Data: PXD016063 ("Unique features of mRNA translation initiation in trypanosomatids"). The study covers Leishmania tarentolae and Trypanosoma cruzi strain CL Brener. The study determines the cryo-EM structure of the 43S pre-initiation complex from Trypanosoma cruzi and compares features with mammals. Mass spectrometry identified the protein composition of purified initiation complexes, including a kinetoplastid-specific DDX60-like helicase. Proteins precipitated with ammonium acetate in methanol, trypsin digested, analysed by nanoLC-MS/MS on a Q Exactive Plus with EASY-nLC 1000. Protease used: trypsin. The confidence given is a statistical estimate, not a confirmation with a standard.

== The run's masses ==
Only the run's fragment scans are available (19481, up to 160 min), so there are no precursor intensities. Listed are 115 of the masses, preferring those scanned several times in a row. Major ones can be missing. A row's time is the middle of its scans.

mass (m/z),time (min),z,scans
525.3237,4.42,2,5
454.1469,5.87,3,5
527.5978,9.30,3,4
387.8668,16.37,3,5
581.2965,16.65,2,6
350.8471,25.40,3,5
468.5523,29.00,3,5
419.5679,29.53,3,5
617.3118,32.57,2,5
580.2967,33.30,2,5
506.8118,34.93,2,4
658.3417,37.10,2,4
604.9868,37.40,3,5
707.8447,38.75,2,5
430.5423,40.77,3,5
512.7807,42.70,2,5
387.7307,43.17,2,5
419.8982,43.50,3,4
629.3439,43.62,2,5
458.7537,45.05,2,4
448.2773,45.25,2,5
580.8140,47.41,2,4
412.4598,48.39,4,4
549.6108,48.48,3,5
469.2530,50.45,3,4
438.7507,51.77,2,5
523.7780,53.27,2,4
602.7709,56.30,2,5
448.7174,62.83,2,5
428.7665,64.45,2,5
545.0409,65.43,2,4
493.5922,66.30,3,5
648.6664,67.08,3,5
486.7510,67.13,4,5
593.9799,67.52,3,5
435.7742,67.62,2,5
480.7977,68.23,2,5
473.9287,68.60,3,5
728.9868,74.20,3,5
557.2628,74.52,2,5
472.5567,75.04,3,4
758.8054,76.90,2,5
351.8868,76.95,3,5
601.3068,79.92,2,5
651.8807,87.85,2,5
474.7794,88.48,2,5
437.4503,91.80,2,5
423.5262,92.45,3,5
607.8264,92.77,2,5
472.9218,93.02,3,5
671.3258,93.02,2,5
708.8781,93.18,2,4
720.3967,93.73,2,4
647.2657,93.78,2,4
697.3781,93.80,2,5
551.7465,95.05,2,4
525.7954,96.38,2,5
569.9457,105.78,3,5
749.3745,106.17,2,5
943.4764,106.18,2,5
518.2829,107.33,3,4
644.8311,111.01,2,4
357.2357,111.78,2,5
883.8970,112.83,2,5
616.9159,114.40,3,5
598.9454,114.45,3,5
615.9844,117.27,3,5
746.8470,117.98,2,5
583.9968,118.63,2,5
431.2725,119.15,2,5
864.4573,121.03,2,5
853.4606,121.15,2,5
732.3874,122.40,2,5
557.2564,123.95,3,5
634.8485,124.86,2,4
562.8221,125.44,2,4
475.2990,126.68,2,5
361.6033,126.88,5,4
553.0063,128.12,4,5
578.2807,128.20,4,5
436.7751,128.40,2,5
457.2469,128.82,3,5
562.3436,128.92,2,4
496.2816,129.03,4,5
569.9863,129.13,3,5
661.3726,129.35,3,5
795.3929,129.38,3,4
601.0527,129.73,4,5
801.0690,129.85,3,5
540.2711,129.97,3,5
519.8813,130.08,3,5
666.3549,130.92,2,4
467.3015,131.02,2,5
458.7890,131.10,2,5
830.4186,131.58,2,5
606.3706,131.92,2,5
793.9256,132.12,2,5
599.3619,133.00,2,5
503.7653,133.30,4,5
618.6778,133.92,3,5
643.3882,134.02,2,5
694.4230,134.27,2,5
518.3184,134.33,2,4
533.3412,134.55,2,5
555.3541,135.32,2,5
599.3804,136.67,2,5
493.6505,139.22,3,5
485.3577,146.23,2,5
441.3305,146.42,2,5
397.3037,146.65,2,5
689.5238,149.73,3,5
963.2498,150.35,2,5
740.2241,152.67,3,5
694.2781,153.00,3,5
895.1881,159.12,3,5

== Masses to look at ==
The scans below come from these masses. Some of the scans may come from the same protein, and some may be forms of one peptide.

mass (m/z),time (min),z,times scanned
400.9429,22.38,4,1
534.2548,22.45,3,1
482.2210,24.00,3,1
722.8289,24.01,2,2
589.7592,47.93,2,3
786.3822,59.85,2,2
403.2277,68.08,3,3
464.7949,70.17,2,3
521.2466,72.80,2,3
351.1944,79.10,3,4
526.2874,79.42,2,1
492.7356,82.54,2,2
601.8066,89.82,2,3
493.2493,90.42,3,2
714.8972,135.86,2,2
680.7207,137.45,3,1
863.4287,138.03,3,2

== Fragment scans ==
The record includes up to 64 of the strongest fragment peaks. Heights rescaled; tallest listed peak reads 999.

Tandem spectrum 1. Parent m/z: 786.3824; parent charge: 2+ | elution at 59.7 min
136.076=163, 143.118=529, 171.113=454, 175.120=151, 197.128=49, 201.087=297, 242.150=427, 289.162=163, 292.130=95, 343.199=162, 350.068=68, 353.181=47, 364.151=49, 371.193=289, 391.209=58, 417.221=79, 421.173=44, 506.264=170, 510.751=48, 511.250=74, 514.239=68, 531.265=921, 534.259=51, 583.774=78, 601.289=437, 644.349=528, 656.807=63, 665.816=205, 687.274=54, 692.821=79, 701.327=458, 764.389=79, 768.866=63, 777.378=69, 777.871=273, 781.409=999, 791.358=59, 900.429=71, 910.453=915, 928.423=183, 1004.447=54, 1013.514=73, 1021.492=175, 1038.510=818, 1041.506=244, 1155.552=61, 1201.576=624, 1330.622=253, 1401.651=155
Peptide candidates:
1) GLAEYQEHINQNR, confident, 99%
Peak annotations:
| m/z | ion |
|---|---|
| 175.120 | y1 |
| 289.162 | y2 |
| 417.221 | y3 |
| 531.265 | y4 |
| 644.349 | y5 |
| 781.409 | y6 |
| 391.209 | y6^2 |
| 910.453 | y7 |
| 1038.510 | y8 |
| 1201.576 | y9 |
| 601.289 | y9^2 |
| 1330.622 | y10 |
| 665.816 | y10^2 |
| 1401.651 | y11 |
| 701.327 | y11^2 |
| 171.113 | b2 |
| 242.150 | b3 |
| 371.193 | b4 |
| 534.259 | b5 |
| 791.358 | b7 |
| 928.423 | b8 |
| 1041.506 | b9 |
| 1155.552 | b10 |
| 514.239 | y4-NH3 |
| 764.389 | y6-NH3 |
| 1021.492 | y8-NH3 |
| 510.751 | y8-H2O^2 |
| 511.250 | y8-NH3^2 |
| 656.807 | y10-H2O^2 |
| 692.821 | y11-NH3^2 |
| 353.181 | b4-H2O |
| 143.118 | a2 |
| 343.199 | a4 |
| 506.264 | a5 |
| 900.429 | a8 |
| 1013.514 | a9 |
| 777.378 | prec-H2O^2 |
| 777.871 | prec-NH3^2 |
| 201.087 | int AE |
| 292.130 | int YQ |
| 364.151 | int AEY |
| 421.173 | int EYQ |
| 136.076 | imm(Y) |

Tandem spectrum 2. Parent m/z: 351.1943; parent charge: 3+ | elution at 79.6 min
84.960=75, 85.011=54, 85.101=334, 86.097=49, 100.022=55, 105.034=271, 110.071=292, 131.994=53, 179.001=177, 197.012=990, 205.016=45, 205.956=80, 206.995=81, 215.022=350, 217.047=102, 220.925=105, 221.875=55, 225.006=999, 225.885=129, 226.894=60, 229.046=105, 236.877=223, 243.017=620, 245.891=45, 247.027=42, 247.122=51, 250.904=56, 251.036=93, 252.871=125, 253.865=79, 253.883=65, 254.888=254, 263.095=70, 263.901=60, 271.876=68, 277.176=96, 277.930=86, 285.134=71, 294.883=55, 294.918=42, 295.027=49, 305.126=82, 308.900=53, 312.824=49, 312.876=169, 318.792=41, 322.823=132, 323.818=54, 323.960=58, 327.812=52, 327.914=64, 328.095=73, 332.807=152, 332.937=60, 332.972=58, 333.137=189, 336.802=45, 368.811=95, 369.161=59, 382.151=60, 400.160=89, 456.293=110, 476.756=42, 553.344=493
Peptide candidates:
1) VDFHPPALR, fairly confident, 90%
Peak annotations:
| m/z | ion |
|---|---|
| 456.293 | y4 |
| 553.344 | y5 |
| 277.176 | y5^2 |
| 476.756 | y8^2 |
| 86.097 | imm(L/I) |
| 110.071 | imm(H) |

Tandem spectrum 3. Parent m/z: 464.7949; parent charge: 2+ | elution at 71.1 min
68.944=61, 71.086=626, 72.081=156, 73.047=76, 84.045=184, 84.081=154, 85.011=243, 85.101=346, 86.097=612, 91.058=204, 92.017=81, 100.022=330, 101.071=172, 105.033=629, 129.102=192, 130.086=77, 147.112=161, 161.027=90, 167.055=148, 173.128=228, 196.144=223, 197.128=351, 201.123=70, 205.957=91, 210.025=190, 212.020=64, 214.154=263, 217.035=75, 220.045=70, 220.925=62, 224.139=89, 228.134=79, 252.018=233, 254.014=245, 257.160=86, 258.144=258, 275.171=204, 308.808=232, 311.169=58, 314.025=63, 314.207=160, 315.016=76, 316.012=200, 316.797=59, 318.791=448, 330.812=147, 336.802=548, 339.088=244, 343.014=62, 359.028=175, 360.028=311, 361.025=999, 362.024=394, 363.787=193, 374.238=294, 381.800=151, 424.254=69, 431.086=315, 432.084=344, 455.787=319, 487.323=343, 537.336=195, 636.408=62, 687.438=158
Peptide candidates:
1) QLSIIVQK, confident, 99%
Peak annotations:
| m/z | ion |
|---|---|
| 147.112 | y1 |
| 275.171 | y2 |
| 374.238 | y3 |
| 487.323 | y4 |
| 687.438 | y6 |
| 129.102 | y1-H2O |
| 130.086 | y1-NH3 |
| 257.160 | y2-H2O |
| 258.144 | y2-NH3 |
| 224.139 | b2-H2O |
| 311.169 | b3-H2O |
| 424.254 | b4-H2O |
| 537.336 | b5-H2O |
| 636.408 | b6-H2O |
| 101.071 | a1 |
| 214.154 | a2 |
| 455.787 | prec-H2O^2 |
| 314.207 | int LSI |
| 72.081 | imm(V) |
| 84.045 | imm(Q-NH3) |
| 84.081 | imm(K-NH3) |
| 86.097 | imm(L/I) |

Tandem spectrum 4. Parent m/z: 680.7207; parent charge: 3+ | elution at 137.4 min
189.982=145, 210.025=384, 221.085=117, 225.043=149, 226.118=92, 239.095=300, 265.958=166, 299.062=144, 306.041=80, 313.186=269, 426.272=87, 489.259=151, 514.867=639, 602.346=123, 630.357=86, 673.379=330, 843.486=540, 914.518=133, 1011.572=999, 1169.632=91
Peptide candidates:
1) IAQLFGLQSAPAGLALWQR, confident, 99%
Peak annotations:
| m/z | ion |
|---|---|
| 489.259 | y3 |
| 602.346 | y4 |
| 673.379 | y5 |
| 843.486 | y7 |
| 914.518 | y8 |
| 1011.572 | y9 |
| 1169.632 | y11 |
| 313.186 | b3 |
| 426.272 | b4 |
| 630.357 | b6 |
| 226.118 | int PAG |

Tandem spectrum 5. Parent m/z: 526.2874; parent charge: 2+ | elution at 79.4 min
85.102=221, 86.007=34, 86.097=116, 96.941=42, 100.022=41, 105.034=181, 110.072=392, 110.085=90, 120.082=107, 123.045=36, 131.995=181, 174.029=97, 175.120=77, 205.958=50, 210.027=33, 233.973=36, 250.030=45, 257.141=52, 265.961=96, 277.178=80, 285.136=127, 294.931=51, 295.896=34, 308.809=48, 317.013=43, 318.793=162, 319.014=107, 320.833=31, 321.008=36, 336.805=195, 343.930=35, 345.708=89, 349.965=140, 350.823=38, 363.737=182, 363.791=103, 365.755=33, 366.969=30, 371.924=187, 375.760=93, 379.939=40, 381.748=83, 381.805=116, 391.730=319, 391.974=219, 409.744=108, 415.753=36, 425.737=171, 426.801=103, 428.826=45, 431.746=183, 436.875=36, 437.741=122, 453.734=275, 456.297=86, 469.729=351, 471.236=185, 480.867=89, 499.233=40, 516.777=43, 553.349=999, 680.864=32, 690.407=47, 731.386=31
Same neutral mass as scan 2, in a different charge state and at about the same time. Recurring here: that scan's y4, y5 and y5^2.
Peptide candidates:
1) VDFHPPALR, fairly confident, 95%
Peak annotations:
| m/z | ion |
|---|---|
| 175.120 | y1 |
| 456.297 | y4 |
| 553.349 | y5 |
| 277.178 | y5^2 |
| 690.407 | y6 |
| 345.708 | y6^2 |
| 499.233 | b4 |
| 471.236 | a4 |
| 86.097 | imm(L/I) |
| 110.072 | imm(H) |
| 120.082 | imm(F) |

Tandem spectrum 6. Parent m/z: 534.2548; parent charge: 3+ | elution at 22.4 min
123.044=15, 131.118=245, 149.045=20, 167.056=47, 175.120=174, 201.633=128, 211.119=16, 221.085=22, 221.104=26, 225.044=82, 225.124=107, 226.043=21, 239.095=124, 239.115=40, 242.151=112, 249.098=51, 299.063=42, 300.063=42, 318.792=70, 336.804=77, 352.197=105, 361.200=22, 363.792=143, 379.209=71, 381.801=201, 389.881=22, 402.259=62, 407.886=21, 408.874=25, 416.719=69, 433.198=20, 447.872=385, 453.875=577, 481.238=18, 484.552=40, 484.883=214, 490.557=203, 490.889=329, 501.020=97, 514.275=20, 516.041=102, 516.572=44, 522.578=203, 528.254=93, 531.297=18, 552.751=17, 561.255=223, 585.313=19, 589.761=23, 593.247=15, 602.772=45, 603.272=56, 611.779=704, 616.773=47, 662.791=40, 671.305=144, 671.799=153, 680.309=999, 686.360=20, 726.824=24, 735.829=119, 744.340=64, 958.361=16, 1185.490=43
Peptide candidates:
1) LQHTC[+57.0215]EETAEARR, confident, 99%
Peak annotations:
| m/z | ion |
|---|---|
| 175.120 | y1 |
| 402.259 | y3 |
| 201.633 | y3^2 |
| 531.297 | y4 |
| 352.197 | y6^2 |
| 416.719 | y7^2 |
| 481.238 | y8^2 |
| 561.255 | y9^2 |
| 611.779 | y10^2 |
| 680.309 | y11^2 |
| 453.875 | y11^3 |
| 744.340 | y12^2 |
| 242.151 | b2 |
| 379.209 | b3 |
| 514.275 | y4-NH3 |
| 585.313 | y5-NH3 |
| 686.360 | y6-NH3 |
| 602.772 | y10-H2O^2 |
| 603.272 | y10-NH3^2 |
| 671.305 | y11-H2O^2 |
| 671.799 | y11-NH3^2 |
| 735.829 | y12-NH3^2 |
| 225.124 | b2-NH3 |
| 361.200 | b3-H2O |
| 528.254 | prec-H2O^3 |
| 211.119 | int HT-CO |
| 221.104 | int HT-H2O |
| 239.115 | int HT |

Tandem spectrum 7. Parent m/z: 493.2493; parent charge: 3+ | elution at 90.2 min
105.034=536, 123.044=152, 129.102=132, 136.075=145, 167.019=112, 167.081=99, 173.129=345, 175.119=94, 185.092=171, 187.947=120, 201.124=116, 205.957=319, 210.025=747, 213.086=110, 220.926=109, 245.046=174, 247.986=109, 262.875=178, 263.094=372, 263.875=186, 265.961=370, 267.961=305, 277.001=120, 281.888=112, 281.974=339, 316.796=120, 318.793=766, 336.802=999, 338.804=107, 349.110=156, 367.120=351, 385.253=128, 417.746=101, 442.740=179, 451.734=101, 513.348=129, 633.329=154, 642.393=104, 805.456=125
Peptide candidates:
1) DPSLEMYEKPLR, fairly confident, 90%
Peak annotations:
| m/z | ion |
|---|---|
| 175.119 | y1 |
| 385.253 | y3 |
| 513.348 | y4 |
| 642.393 | y5 |
| 805.456 | y6 |
| 633.329 | y10^2 |
| 213.086 | b2 |
| 185.092 | a2 |
| 136.075 | imm(Y) |

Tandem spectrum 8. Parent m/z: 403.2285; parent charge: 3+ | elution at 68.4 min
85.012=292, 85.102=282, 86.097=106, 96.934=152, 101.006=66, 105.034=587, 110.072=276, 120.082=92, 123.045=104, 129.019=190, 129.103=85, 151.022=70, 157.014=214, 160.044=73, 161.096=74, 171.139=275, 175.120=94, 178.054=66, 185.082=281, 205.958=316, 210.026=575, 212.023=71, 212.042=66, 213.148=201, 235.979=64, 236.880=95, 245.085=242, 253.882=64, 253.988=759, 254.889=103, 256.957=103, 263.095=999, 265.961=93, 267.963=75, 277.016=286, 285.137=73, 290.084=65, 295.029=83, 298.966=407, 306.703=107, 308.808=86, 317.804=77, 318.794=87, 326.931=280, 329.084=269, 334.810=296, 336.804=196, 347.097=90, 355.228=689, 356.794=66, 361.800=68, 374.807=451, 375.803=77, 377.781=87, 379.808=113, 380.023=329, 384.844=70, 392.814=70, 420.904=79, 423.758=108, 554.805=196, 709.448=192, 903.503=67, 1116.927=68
Compared with scan 2, this peptide measures about 156.10 Da heavier. Moved by the same mass, divided by the ion's charge: scan 2's y5 to 709.448 (y6 here), y5^2 to 355.228 (y6^2 here), y8^2 to 554.805 (y9^2 here).
Peptide candidates:
1) VDFHPPALRR, confident, 99%
Peak annotations:
| m/z | ion |
|---|---|
| 175.120 | y1 |
| 306.703 | y5^2 |
| 709.448 | y6 |
| 355.228 | y6^2 |
| 423.758 | y7^2 |
| 554.805 | y9^2 |
| 86.097 | imm(L/I) |
| 110.072 | imm(H) |
| 120.082 | imm(F) |

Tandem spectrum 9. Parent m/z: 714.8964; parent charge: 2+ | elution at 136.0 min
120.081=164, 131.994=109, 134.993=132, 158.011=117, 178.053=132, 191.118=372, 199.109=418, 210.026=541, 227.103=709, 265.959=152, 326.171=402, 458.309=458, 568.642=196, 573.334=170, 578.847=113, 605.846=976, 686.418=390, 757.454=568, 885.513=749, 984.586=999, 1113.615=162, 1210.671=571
Peptide candidates:
1) AFPEVQALDGLLR, confident, 99%
Peak annotations:
| m/z | ion |
|---|---|
| 458.309 | y4 |
| 573.334 | y5 |
| 686.418 | y6 |
| 757.454 | y7 |
| 885.513 | y8 |
| 984.586 | y9 |
| 1113.615 | y10 |
| 1210.671 | y11 |
| 605.846 | y11^2 |
| 191.118 | a2 |
| 199.109 | int PE-CO |
| 227.103 | int PE |
| 326.171 | int PEV |
| 120.081 | imm(F) |

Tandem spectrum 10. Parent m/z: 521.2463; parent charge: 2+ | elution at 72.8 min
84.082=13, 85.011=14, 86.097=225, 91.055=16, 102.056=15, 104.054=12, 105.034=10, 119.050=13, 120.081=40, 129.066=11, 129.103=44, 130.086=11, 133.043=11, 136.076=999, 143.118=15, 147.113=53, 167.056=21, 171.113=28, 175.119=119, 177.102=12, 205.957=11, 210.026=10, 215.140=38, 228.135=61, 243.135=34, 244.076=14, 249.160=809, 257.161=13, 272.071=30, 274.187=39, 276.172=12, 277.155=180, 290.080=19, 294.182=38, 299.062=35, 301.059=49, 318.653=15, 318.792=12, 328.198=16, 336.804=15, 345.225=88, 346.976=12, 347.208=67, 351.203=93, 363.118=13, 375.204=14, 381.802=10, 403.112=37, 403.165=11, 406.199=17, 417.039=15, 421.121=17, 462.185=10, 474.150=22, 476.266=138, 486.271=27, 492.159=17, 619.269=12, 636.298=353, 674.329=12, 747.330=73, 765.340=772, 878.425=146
Peptide candidates:
1) YLEC[+57.0215]MAVR, confident, 99%
Peak annotations:
| m/z | ion |
|---|---|
| 175.119 | y1 |
| 274.187 | y2 |
| 345.225 | y3 |
| 476.266 | y4 |
| 636.298 | y5 |
| 318.653 | y5^2 |
| 765.340 | y6 |
| 878.425 | y7 |
| 277.155 | b2 |
| 406.199 | b3 |
| 257.161 | y2-NH3 |
| 328.198 | y3-NH3 |
| 619.269 | y5-NH3 |
| 747.330 | y6-H2O |
| 249.160 | a2 |
| 143.118 | int AV-CO |
| 171.113 | int AV |
| 215.140 | int LE-CO |
| 243.135 | int LE |
| 272.071 | int EC[+57.0215]-H2O |
| 290.080 | int EC[+57.0215] |
| 363.118 | int C[+57.0215]MA |
| 403.112 | int EC[+57.0215]M-H2O |
| 403.165 | int LEC[+57.0215] |
| 421.121 | int EC[+57.0215]M |
| 462.185 | int C[+57.0215]MAV |
| 492.159 | int EC[+57.0215]MA |
| 86.097 | imm(L/I) |
| 102.056 | imm(E) |
| 104.054 | imm(M) |
| 133.043 | imm(C(cam)) |
| 136.076 | imm(Y) |

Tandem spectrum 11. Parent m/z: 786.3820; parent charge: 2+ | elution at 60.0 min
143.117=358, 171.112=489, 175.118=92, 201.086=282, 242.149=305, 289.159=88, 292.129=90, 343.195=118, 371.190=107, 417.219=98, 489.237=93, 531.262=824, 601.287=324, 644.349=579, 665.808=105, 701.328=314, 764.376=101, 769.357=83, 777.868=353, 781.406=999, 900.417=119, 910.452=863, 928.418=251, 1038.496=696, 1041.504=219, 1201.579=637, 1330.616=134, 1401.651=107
The same precursor as scan 1 and at about the same time. Shared peaks include scan 1's y7, y8, y9, y9^2, y10, y10^2, y11 and y11^2.
Peptide candidates:
1) GLAEYQEHINQNR, confident, 99%
Peak annotations:
| m/z | ion |
|---|---|
| 175.118 | y1 |
| 289.159 | y2 |
| 417.219 | y3 |
| 531.262 | y4 |
| 644.349 | y5 |
| 781.406 | y6 |
| 910.452 | y7 |
| 1038.496 | y8 |
| 1201.579 | y9 |
| 601.287 | y9^2 |
| 1330.616 | y10 |
| 665.808 | y10^2 |
| 1401.651 | y11 |
| 701.328 | y11^2 |
| 171.112 | b2 |
| 242.149 | b3 |
| 371.190 | b4 |
| 928.418 | b8 |
| 1041.504 | b9 |
| 764.376 | y6-NH3 |
| 143.117 | a2 |
| 343.195 | a4 |
| 900.417 | a8 |
| 777.868 | prec-NH3^2 |
| 201.086 | int AE |
| 292.129 | int YQ |

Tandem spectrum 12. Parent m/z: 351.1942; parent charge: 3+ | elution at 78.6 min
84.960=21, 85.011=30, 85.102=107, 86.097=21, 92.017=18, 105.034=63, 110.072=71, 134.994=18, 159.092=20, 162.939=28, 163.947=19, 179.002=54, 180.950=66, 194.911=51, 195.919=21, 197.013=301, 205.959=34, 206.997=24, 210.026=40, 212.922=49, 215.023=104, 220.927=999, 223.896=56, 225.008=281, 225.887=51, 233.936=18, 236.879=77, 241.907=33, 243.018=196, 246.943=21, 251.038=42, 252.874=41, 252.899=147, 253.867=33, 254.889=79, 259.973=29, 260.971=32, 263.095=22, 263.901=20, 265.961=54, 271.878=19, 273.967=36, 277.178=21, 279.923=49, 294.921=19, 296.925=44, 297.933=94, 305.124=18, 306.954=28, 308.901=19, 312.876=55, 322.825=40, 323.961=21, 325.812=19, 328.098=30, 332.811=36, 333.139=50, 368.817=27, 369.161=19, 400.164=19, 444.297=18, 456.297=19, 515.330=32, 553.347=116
Same precursor as scan 2. The peaks in common include scan 2's y4, y5 and y5^2.
Peptide candidates:
1) VDFHPPALR, fairly confident, 90%
Peak annotations:
| m/z | ion |
|---|---|
| 456.297 | y4 |
| 553.347 | y5 |
| 277.178 | y5^2 |
| 86.097 | imm(L/I) |
| 110.072 | imm(H) |

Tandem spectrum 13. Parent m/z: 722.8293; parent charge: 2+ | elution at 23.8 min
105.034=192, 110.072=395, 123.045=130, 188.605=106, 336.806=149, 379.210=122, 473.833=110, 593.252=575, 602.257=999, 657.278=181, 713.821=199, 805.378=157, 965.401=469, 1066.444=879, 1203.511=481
Peptide candidates:
1) LQHTC[+57.0215]EETAEAR, fairly confident, 90%
Peak annotations:
| m/z | ion |
|---|---|
| 805.378 | y7 |
| 965.401 | y8 |
| 1066.444 | y9 |
| 1203.511 | y10 |
| 602.257 | y10^2 |
| 379.210 | b3 |
| 593.252 | y10-H2O^2 |
| 657.278 | y11-H2O^2 |
| 713.821 | prec-H2O^2 |
| 110.072 | imm(H) |

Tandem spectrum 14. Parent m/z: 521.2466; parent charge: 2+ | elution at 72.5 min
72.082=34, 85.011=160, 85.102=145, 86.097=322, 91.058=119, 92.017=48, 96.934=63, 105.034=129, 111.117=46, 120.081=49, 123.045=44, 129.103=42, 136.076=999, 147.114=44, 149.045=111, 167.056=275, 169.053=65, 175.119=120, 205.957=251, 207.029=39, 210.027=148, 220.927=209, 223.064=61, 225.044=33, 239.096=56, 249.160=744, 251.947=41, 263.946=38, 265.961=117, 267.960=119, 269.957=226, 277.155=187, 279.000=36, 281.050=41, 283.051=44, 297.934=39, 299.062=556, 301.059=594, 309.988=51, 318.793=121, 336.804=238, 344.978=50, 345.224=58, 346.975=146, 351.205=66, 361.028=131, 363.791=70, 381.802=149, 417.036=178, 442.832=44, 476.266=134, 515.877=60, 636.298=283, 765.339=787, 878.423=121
Same precursor as scan 10 and at about the same time. The peaks in common include scan 10's b2, y1, y3, y4, y5, y6 and y7.
Peptide candidates:
1) YLEC[+57.0215]MAVR, confident, 99%
Peak annotations:
| m/z | ion |
|---|---|
| 175.119 | y1 |
| 345.224 | y3 |
| 476.266 | y4 |
| 636.298 | y5 |
| 765.339 | y6 |
| 878.423 | y7 |
| 277.155 | b2 |
| 249.160 | a2 |
| 72.082 | imm(V) |
| 86.097 | imm(L/I) |
| 136.076 | imm(Y) |

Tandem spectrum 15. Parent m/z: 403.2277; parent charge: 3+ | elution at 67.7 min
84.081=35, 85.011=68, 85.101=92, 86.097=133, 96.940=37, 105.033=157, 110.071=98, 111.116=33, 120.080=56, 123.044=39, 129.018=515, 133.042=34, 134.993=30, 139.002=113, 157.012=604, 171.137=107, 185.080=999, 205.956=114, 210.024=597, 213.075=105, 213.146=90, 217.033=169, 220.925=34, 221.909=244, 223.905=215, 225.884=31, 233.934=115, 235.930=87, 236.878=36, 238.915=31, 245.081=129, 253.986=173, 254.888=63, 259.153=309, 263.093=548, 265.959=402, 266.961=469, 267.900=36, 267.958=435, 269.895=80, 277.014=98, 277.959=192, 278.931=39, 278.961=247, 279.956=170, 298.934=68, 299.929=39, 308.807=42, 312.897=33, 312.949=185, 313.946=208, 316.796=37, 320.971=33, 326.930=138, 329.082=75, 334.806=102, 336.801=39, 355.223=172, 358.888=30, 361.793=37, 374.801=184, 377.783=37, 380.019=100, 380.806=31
Peptide candidates:
1) VDFHPPALRR, tentative, 60%
2) other, tentative, 40%
Peak annotations:
| m/z | ion |
|---|---|
| 355.223 | y6^2 |
| 86.097 | imm(L/I) |
| 110.071 | imm(H) |
| 120.080 | imm(F) |

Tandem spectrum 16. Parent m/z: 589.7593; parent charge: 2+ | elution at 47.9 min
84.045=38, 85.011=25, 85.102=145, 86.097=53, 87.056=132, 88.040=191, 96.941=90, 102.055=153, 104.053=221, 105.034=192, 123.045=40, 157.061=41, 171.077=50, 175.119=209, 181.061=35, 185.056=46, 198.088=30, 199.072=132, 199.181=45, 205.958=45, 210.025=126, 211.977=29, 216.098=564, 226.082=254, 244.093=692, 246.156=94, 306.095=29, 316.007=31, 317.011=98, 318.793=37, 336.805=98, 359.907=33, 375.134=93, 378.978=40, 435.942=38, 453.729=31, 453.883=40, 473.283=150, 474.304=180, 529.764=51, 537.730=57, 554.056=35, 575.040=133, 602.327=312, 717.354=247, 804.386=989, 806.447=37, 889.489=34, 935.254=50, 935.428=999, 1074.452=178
Peptide candidates:
1) NEMSDENIAR, confident, 99%
Peak annotations:
| m/z | ion |
|---|---|
| 175.119 | y1 |
| 246.156 | y2 |
| 473.283 | y4 |
| 602.327 | y5 |
| 717.354 | y6 |
| 804.386 | y7 |
| 935.428 | y8 |
| 244.093 | b2 |
| 375.134 | b3 |
| 226.082 | b2-H2O |
| 87.056 | a1 |
| 216.098 | a2 |
| 84.045 | imm(E-H2O) |
| 86.097 | imm(L/I) |
| 88.040 | imm(D) |
| 102.055 | imm(E) |
| 104.053 | imm(M) |

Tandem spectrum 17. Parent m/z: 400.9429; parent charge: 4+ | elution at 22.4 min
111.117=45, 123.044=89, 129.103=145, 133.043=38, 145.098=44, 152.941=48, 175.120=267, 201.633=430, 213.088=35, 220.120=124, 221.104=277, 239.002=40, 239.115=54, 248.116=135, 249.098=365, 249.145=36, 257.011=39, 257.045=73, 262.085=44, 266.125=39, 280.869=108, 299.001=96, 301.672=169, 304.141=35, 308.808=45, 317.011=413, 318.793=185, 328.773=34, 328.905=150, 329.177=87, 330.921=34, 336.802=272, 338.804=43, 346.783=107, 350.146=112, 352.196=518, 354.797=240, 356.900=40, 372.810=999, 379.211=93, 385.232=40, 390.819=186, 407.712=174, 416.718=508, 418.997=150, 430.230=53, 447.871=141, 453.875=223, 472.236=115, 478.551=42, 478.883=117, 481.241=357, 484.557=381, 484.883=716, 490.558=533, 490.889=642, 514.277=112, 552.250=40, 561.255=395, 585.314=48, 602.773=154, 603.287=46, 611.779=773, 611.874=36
Same neutral mass as scan 6, in a different charge state and at about the same time. Recurring here: that scan's y1, y3^2, y6^2, y7^2, y8^2, y9^2, y10^2 and y11^3.
Peptide candidates:
1) LQHTC[+57.0215]EETAEARR, confident, 99%
Peak annotations:
| m/z | ion |
|---|---|
| 175.120 | y1 |
| 201.633 | y3^2 |
| 301.672 | y5^2 |
| 352.196 | y6^2 |
| 416.718 | y7^2 |
| 481.241 | y8^2 |
| 561.255 | y9^2 |
| 611.779 | y10^2 |
| 453.875 | y11^3 |
| 379.211 | b3 |
| 385.232 | y3-NH3 |
| 514.277 | y4-NH3 |
| 585.314 | y5-NH3 |
| 407.712 | y7-H2O^2 |
| 472.236 | y8-H2O^2 |
| 552.250 | y9-H2O^2 |
| 602.773 | y10-H2O^2 |
| 133.043 | imm(C(cam)) |

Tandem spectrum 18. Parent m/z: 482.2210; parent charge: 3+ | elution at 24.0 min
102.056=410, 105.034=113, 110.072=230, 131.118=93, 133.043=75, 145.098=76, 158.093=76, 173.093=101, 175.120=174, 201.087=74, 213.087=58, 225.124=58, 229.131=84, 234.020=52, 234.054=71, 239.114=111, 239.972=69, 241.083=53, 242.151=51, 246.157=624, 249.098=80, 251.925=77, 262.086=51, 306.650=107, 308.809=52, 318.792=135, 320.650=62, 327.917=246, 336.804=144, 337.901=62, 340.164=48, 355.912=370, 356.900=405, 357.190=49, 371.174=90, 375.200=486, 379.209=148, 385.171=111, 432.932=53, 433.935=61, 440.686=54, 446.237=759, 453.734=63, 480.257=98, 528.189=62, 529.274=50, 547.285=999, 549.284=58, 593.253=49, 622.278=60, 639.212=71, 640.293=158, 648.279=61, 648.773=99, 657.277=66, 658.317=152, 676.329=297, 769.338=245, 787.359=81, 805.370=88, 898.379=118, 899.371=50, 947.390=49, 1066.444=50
Same neutral mass as scan 13, at another charge and at about the same time. Shared peaks include scan 13's b3, y7 and y9.
Peptide candidates:
1) LQHTC[+57.0215]EETAEAR, confident, 99%
Peak annotations:
| m/z | ion |
|---|---|
| 175.120 | y1 |
| 246.157 | y2 |
| 375.200 | y3 |
| 446.237 | y4 |
| 547.285 | y5 |
| 676.329 | y6 |
| 805.370 | y7 |
| 1066.444 | y9 |
| 242.151 | b2 |
| 379.209 | b3 |
| 480.257 | b4 |
| 640.293 | b5 |
| 320.650 | b5^2 |
| 769.338 | b6 |
| 385.171 | b6^2 |
| 898.379 | b7 |
| 158.093 | y1-NH3 |
| 229.131 | y2-NH3 |
| 357.190 | y3-H2O |
| 529.274 | y5-H2O |
| 658.317 | y6-H2O |
| 787.359 | y7-H2O |
| 947.390 | y8-H2O |
| 593.253 | y10-H2O^2 |
| 657.277 | y11-H2O^2 |
| 225.124 | b2-NH3 |
| 622.278 | b5-H2O |
| 440.686 | b7-H2O^2 |
| 145.098 | int TA-CO |
| 173.093 | int TA |
| 201.087 | int AE |
| 239.114 | int HT |
| 262.086 | int TC[+57.0215] |
| 528.189 | int HTC[+57.0215]E |
| 102.056 | imm(E) |
| 110.072 | imm(H) |
| 133.043 | imm(C(cam)) |

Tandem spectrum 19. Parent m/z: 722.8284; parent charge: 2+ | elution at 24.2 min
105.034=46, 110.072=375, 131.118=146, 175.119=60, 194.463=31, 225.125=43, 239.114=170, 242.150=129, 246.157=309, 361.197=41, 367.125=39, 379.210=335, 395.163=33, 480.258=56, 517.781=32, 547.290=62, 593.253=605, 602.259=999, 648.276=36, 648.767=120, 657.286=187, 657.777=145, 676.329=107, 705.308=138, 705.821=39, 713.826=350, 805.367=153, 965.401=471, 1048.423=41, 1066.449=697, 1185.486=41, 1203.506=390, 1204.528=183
The same neutral mass as scan 18, at another charge and at about the same time. The peaks in common include scan 18's b3, b4, y1, y2, y5, y6, y7 and y9.
Peptide candidates:
1) LQHTC[+57.0215]EETAEAR, confident, 99%
Peak annotations:
| m/z | ion |
|---|---|
| 175.119 | y1 |
| 246.157 | y2 |
| 547.290 | y5 |
| 676.329 | y6 |
| 805.367 | y7 |
| 965.401 | y8 |
| 1066.449 | y9 |
| 1203.506 | y10 |
| 602.259 | y10^2 |
| 242.150 | b2 |
| 379.210 | b3 |
| 480.258 | b4 |
| 593.253 | y10-H2O^2 |
| 657.286 | y11-H2O^2 |
| 657.777 | y11-NH3^2 |
| 225.125 | b2-NH3 |
| 361.197 | b3-H2O |
| 713.826 | prec-H2O^2 |
| 239.114 | int HT |
| 110.072 | imm(H) |

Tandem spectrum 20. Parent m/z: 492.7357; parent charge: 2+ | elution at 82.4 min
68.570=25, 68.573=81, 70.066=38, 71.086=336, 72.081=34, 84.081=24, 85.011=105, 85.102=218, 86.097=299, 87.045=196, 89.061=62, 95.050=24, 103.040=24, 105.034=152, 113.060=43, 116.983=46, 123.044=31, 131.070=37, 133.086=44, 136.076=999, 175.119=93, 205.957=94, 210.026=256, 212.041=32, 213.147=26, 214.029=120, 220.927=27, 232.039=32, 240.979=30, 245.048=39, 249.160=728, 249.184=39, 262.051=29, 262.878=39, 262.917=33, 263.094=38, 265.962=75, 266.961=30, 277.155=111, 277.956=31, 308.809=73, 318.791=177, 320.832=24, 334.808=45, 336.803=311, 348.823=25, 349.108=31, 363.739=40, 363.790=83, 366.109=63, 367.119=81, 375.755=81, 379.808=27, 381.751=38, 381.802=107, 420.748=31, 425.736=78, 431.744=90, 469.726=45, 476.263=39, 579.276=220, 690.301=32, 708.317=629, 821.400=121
Relative to scan 10, this peptide measures about 57.02 Da lighter. Shared peaks include scan 10's b2, y1 and y4. Shifted by that mass: that scan's y5 to 579.276, y6 to 708.317, y7 to 821.400.
Peptide candidates:
1) YLECMAVR, confident, 98%
Peak annotations:
| m/z | ion |
|---|---|
| 175.119 | y1 |
| 476.263 | y4 |
| 579.276 | y5 |
| 708.317 | y6 |
| 821.400 | y7 |
| 277.155 | b2 |
| 690.301 | y6-H2O |
| 249.160 | a2 |
| 72.081 | imm(V) |
| 86.097 | imm(L/I) |
| 136.076 | imm(Y) |

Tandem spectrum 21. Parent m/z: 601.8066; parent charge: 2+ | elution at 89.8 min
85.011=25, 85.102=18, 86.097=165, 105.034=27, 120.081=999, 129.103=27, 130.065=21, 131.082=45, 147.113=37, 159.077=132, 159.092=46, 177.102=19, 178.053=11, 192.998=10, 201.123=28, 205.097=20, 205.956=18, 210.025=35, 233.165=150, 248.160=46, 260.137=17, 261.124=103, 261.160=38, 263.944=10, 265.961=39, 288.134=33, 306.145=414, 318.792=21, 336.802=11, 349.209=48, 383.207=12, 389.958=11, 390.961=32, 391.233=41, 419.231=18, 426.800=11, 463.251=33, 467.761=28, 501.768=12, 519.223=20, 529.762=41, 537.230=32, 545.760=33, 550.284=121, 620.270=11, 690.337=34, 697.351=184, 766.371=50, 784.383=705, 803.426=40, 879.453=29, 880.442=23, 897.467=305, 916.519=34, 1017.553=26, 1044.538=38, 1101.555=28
Peptide candidates:
1) TGFISFSNTTK, confident, 99%
Peak annotations:
| m/z | ion |
|---|---|
| 147.113 | y1 |
| 248.160 | y2 |
| 349.209 | y3 |
| 463.251 | y4 |
| 550.284 | y5 |
| 697.351 | y6 |
| 784.383 | y7 |
| 897.467 | y8 |
| 1044.538 | y9 |
| 1101.555 | y10 |
| 159.077 | b2 |
| 306.145 | b3 |
| 419.231 | b4 |
| 129.103 | y1-H2O |
| 766.371 | y7-H2O |
| 879.453 | y8-H2O |
| 880.442 | y8-NH3 |
| 288.134 | b3-H2O |
| 131.082 | a2 |
| 391.233 | a4 |
| 177.102 | int GF-CO |
| 201.123 | int IS |
| 205.097 | int GF |
| 233.165 | int FI-CO |
| 261.160 | int FI |
| 86.097 | imm(L/I) |
| 120.081 | imm(F) |

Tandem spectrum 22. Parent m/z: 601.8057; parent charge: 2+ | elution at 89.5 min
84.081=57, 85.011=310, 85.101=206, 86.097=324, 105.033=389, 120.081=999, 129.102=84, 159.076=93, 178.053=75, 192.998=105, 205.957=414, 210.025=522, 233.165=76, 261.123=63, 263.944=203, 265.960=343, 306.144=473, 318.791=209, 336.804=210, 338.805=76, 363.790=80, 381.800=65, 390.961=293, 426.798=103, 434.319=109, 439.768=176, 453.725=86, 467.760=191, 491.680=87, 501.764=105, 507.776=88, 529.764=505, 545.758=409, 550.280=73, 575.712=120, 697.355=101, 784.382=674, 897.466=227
Same precursor as scan 21 and at about the same time. The peaks in common include scan 21's b2, b3, y5, y6, y7 and y8.
Peptide candidates:
1) TGFISFSNTTK, confident, 99%
Peak annotations:
| m/z | ion |
|---|---|
| 550.280 | y5 |
| 697.355 | y6 |
| 784.382 | y7 |
| 897.466 | y8 |
| 159.076 | b2 |
| 306.144 | b3 |
| 129.102 | y1-H2O |
| 84.081 | imm(K-NH3) |
| 86.097 | imm(L/I) |
| 120.081 | imm(F) |

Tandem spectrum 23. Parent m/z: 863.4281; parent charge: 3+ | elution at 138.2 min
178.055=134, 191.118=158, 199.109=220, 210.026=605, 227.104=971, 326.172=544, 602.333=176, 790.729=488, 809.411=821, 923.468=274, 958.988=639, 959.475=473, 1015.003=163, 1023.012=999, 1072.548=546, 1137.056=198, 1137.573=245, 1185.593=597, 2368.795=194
Peptide candidates:
1) AFPEVQALDGLLRNEMSDENIAR, fairly confident, 90%
Peak annotations:
| m/z | ion |
|---|---|
| 602.333 | y5 |
| 809.411 | y14^2 |
| 923.468 | y16^2 |
| 958.988 | y17^2 |
| 1023.012 | y18^2 |
| 1072.548 | y19^2 |
| 1137.056 | y20^2 |
| 1185.593 | y21^2 |
| 790.729 | y21^3 |
| 191.118 | a2 |
| 199.109 | int PE-CO |
| 227.104 | int PE |
| 326.172 | int PEV |

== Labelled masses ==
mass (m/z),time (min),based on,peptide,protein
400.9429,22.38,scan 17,LQHTC[+57.0215]EETAEARR,Eukaryotic translation initiation factor 3 subunit a (A0A7J6YG29)
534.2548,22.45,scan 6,LQHTC[+57.0215]EETAEARR,Eukaryotic translation initiation factor 3 subunit a (A0A7J6YG29)
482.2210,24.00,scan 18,LQHTC[+57.0215]EETAEAR,Eukaryotic translation initiation factor 3 subunit a (A0A7J6YG29)
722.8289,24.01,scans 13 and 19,LQHTC[+57.0215]EETAEAR,Eukaryotic translation initiation factor 3 subunit a (A0A7J6YG29)
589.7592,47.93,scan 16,NEMSDENIAR,Eukaryotic translation initiation factor 3 subunit a (A0A7J6YG29)
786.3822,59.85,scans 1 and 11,GLAEYQEHINQNR,Eukaryotic translation initiation factor 3 subunit a (A0A7J6YG29)
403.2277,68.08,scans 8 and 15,VDFHPPALRR,Eukaryotic translation initiation factor 3 subunit a (A0A7J6YG29)
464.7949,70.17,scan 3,QLSIIVQK,Eukaryotic translation initiation factor 3 subunit a (A0A7J6YG29)
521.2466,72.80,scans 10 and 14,YLEC[+57.0215]MAVR,Eukaryotic translation initiation factor 3 subunit a (A0A7J6YG29)
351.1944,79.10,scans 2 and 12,VDFHPPALR,Eukaryotic translation initiation factor 3 subunit a (A0A7J6YG29)
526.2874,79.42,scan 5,VDFHPPALR,Eukaryotic translation initiation factor 3 subunit a (A0A7J6YG29)
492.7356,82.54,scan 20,YLECMAVR,Eukaryotic translation initiation factor 3 subunit a (A0A7J6YG29)
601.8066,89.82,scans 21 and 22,TGFISFSNTTK,Eukaryotic translation initiation factor 3 subunit a (A0A7J6YG29)
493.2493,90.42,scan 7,DPSLEMYEKPLR,Eukaryotic translation initiation factor 3 subunit a (A0A7J6YG29)
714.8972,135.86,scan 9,AFPEVQALDGLLR,Eukaryotic translation initiation factor 3 subunit a (A0A7J6YG29)
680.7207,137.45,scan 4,IAQLFGLQSAPAGLALWQR,Eukaryotic translation initiation factor 3 subunit a (A0A7J6YG29)
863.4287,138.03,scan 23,AFPEVQALDGLLRNEMSDENIAR,Eukaryotic translation initiation factor 3 subunit a (A0A7J6YG29)

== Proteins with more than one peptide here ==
- Scans 1, 2, 3, 4, 5, 6, 7, 8, 9, 10, 11, 12, 13, 14, 16, 17, 18, 19, 20, 21, 22 and 23: 13 peptides of Eukaryotic translation initiation factor 3 subunit a (ECC02_001621, A0A7J6YG29, Trypanosoma cruzi). These scans cover residues 365-383, 393-415, 420-439, 446-453, 496-506, 520-529, 551-563 and 600-612 of its 762 residues. Scan 15 may belong here too.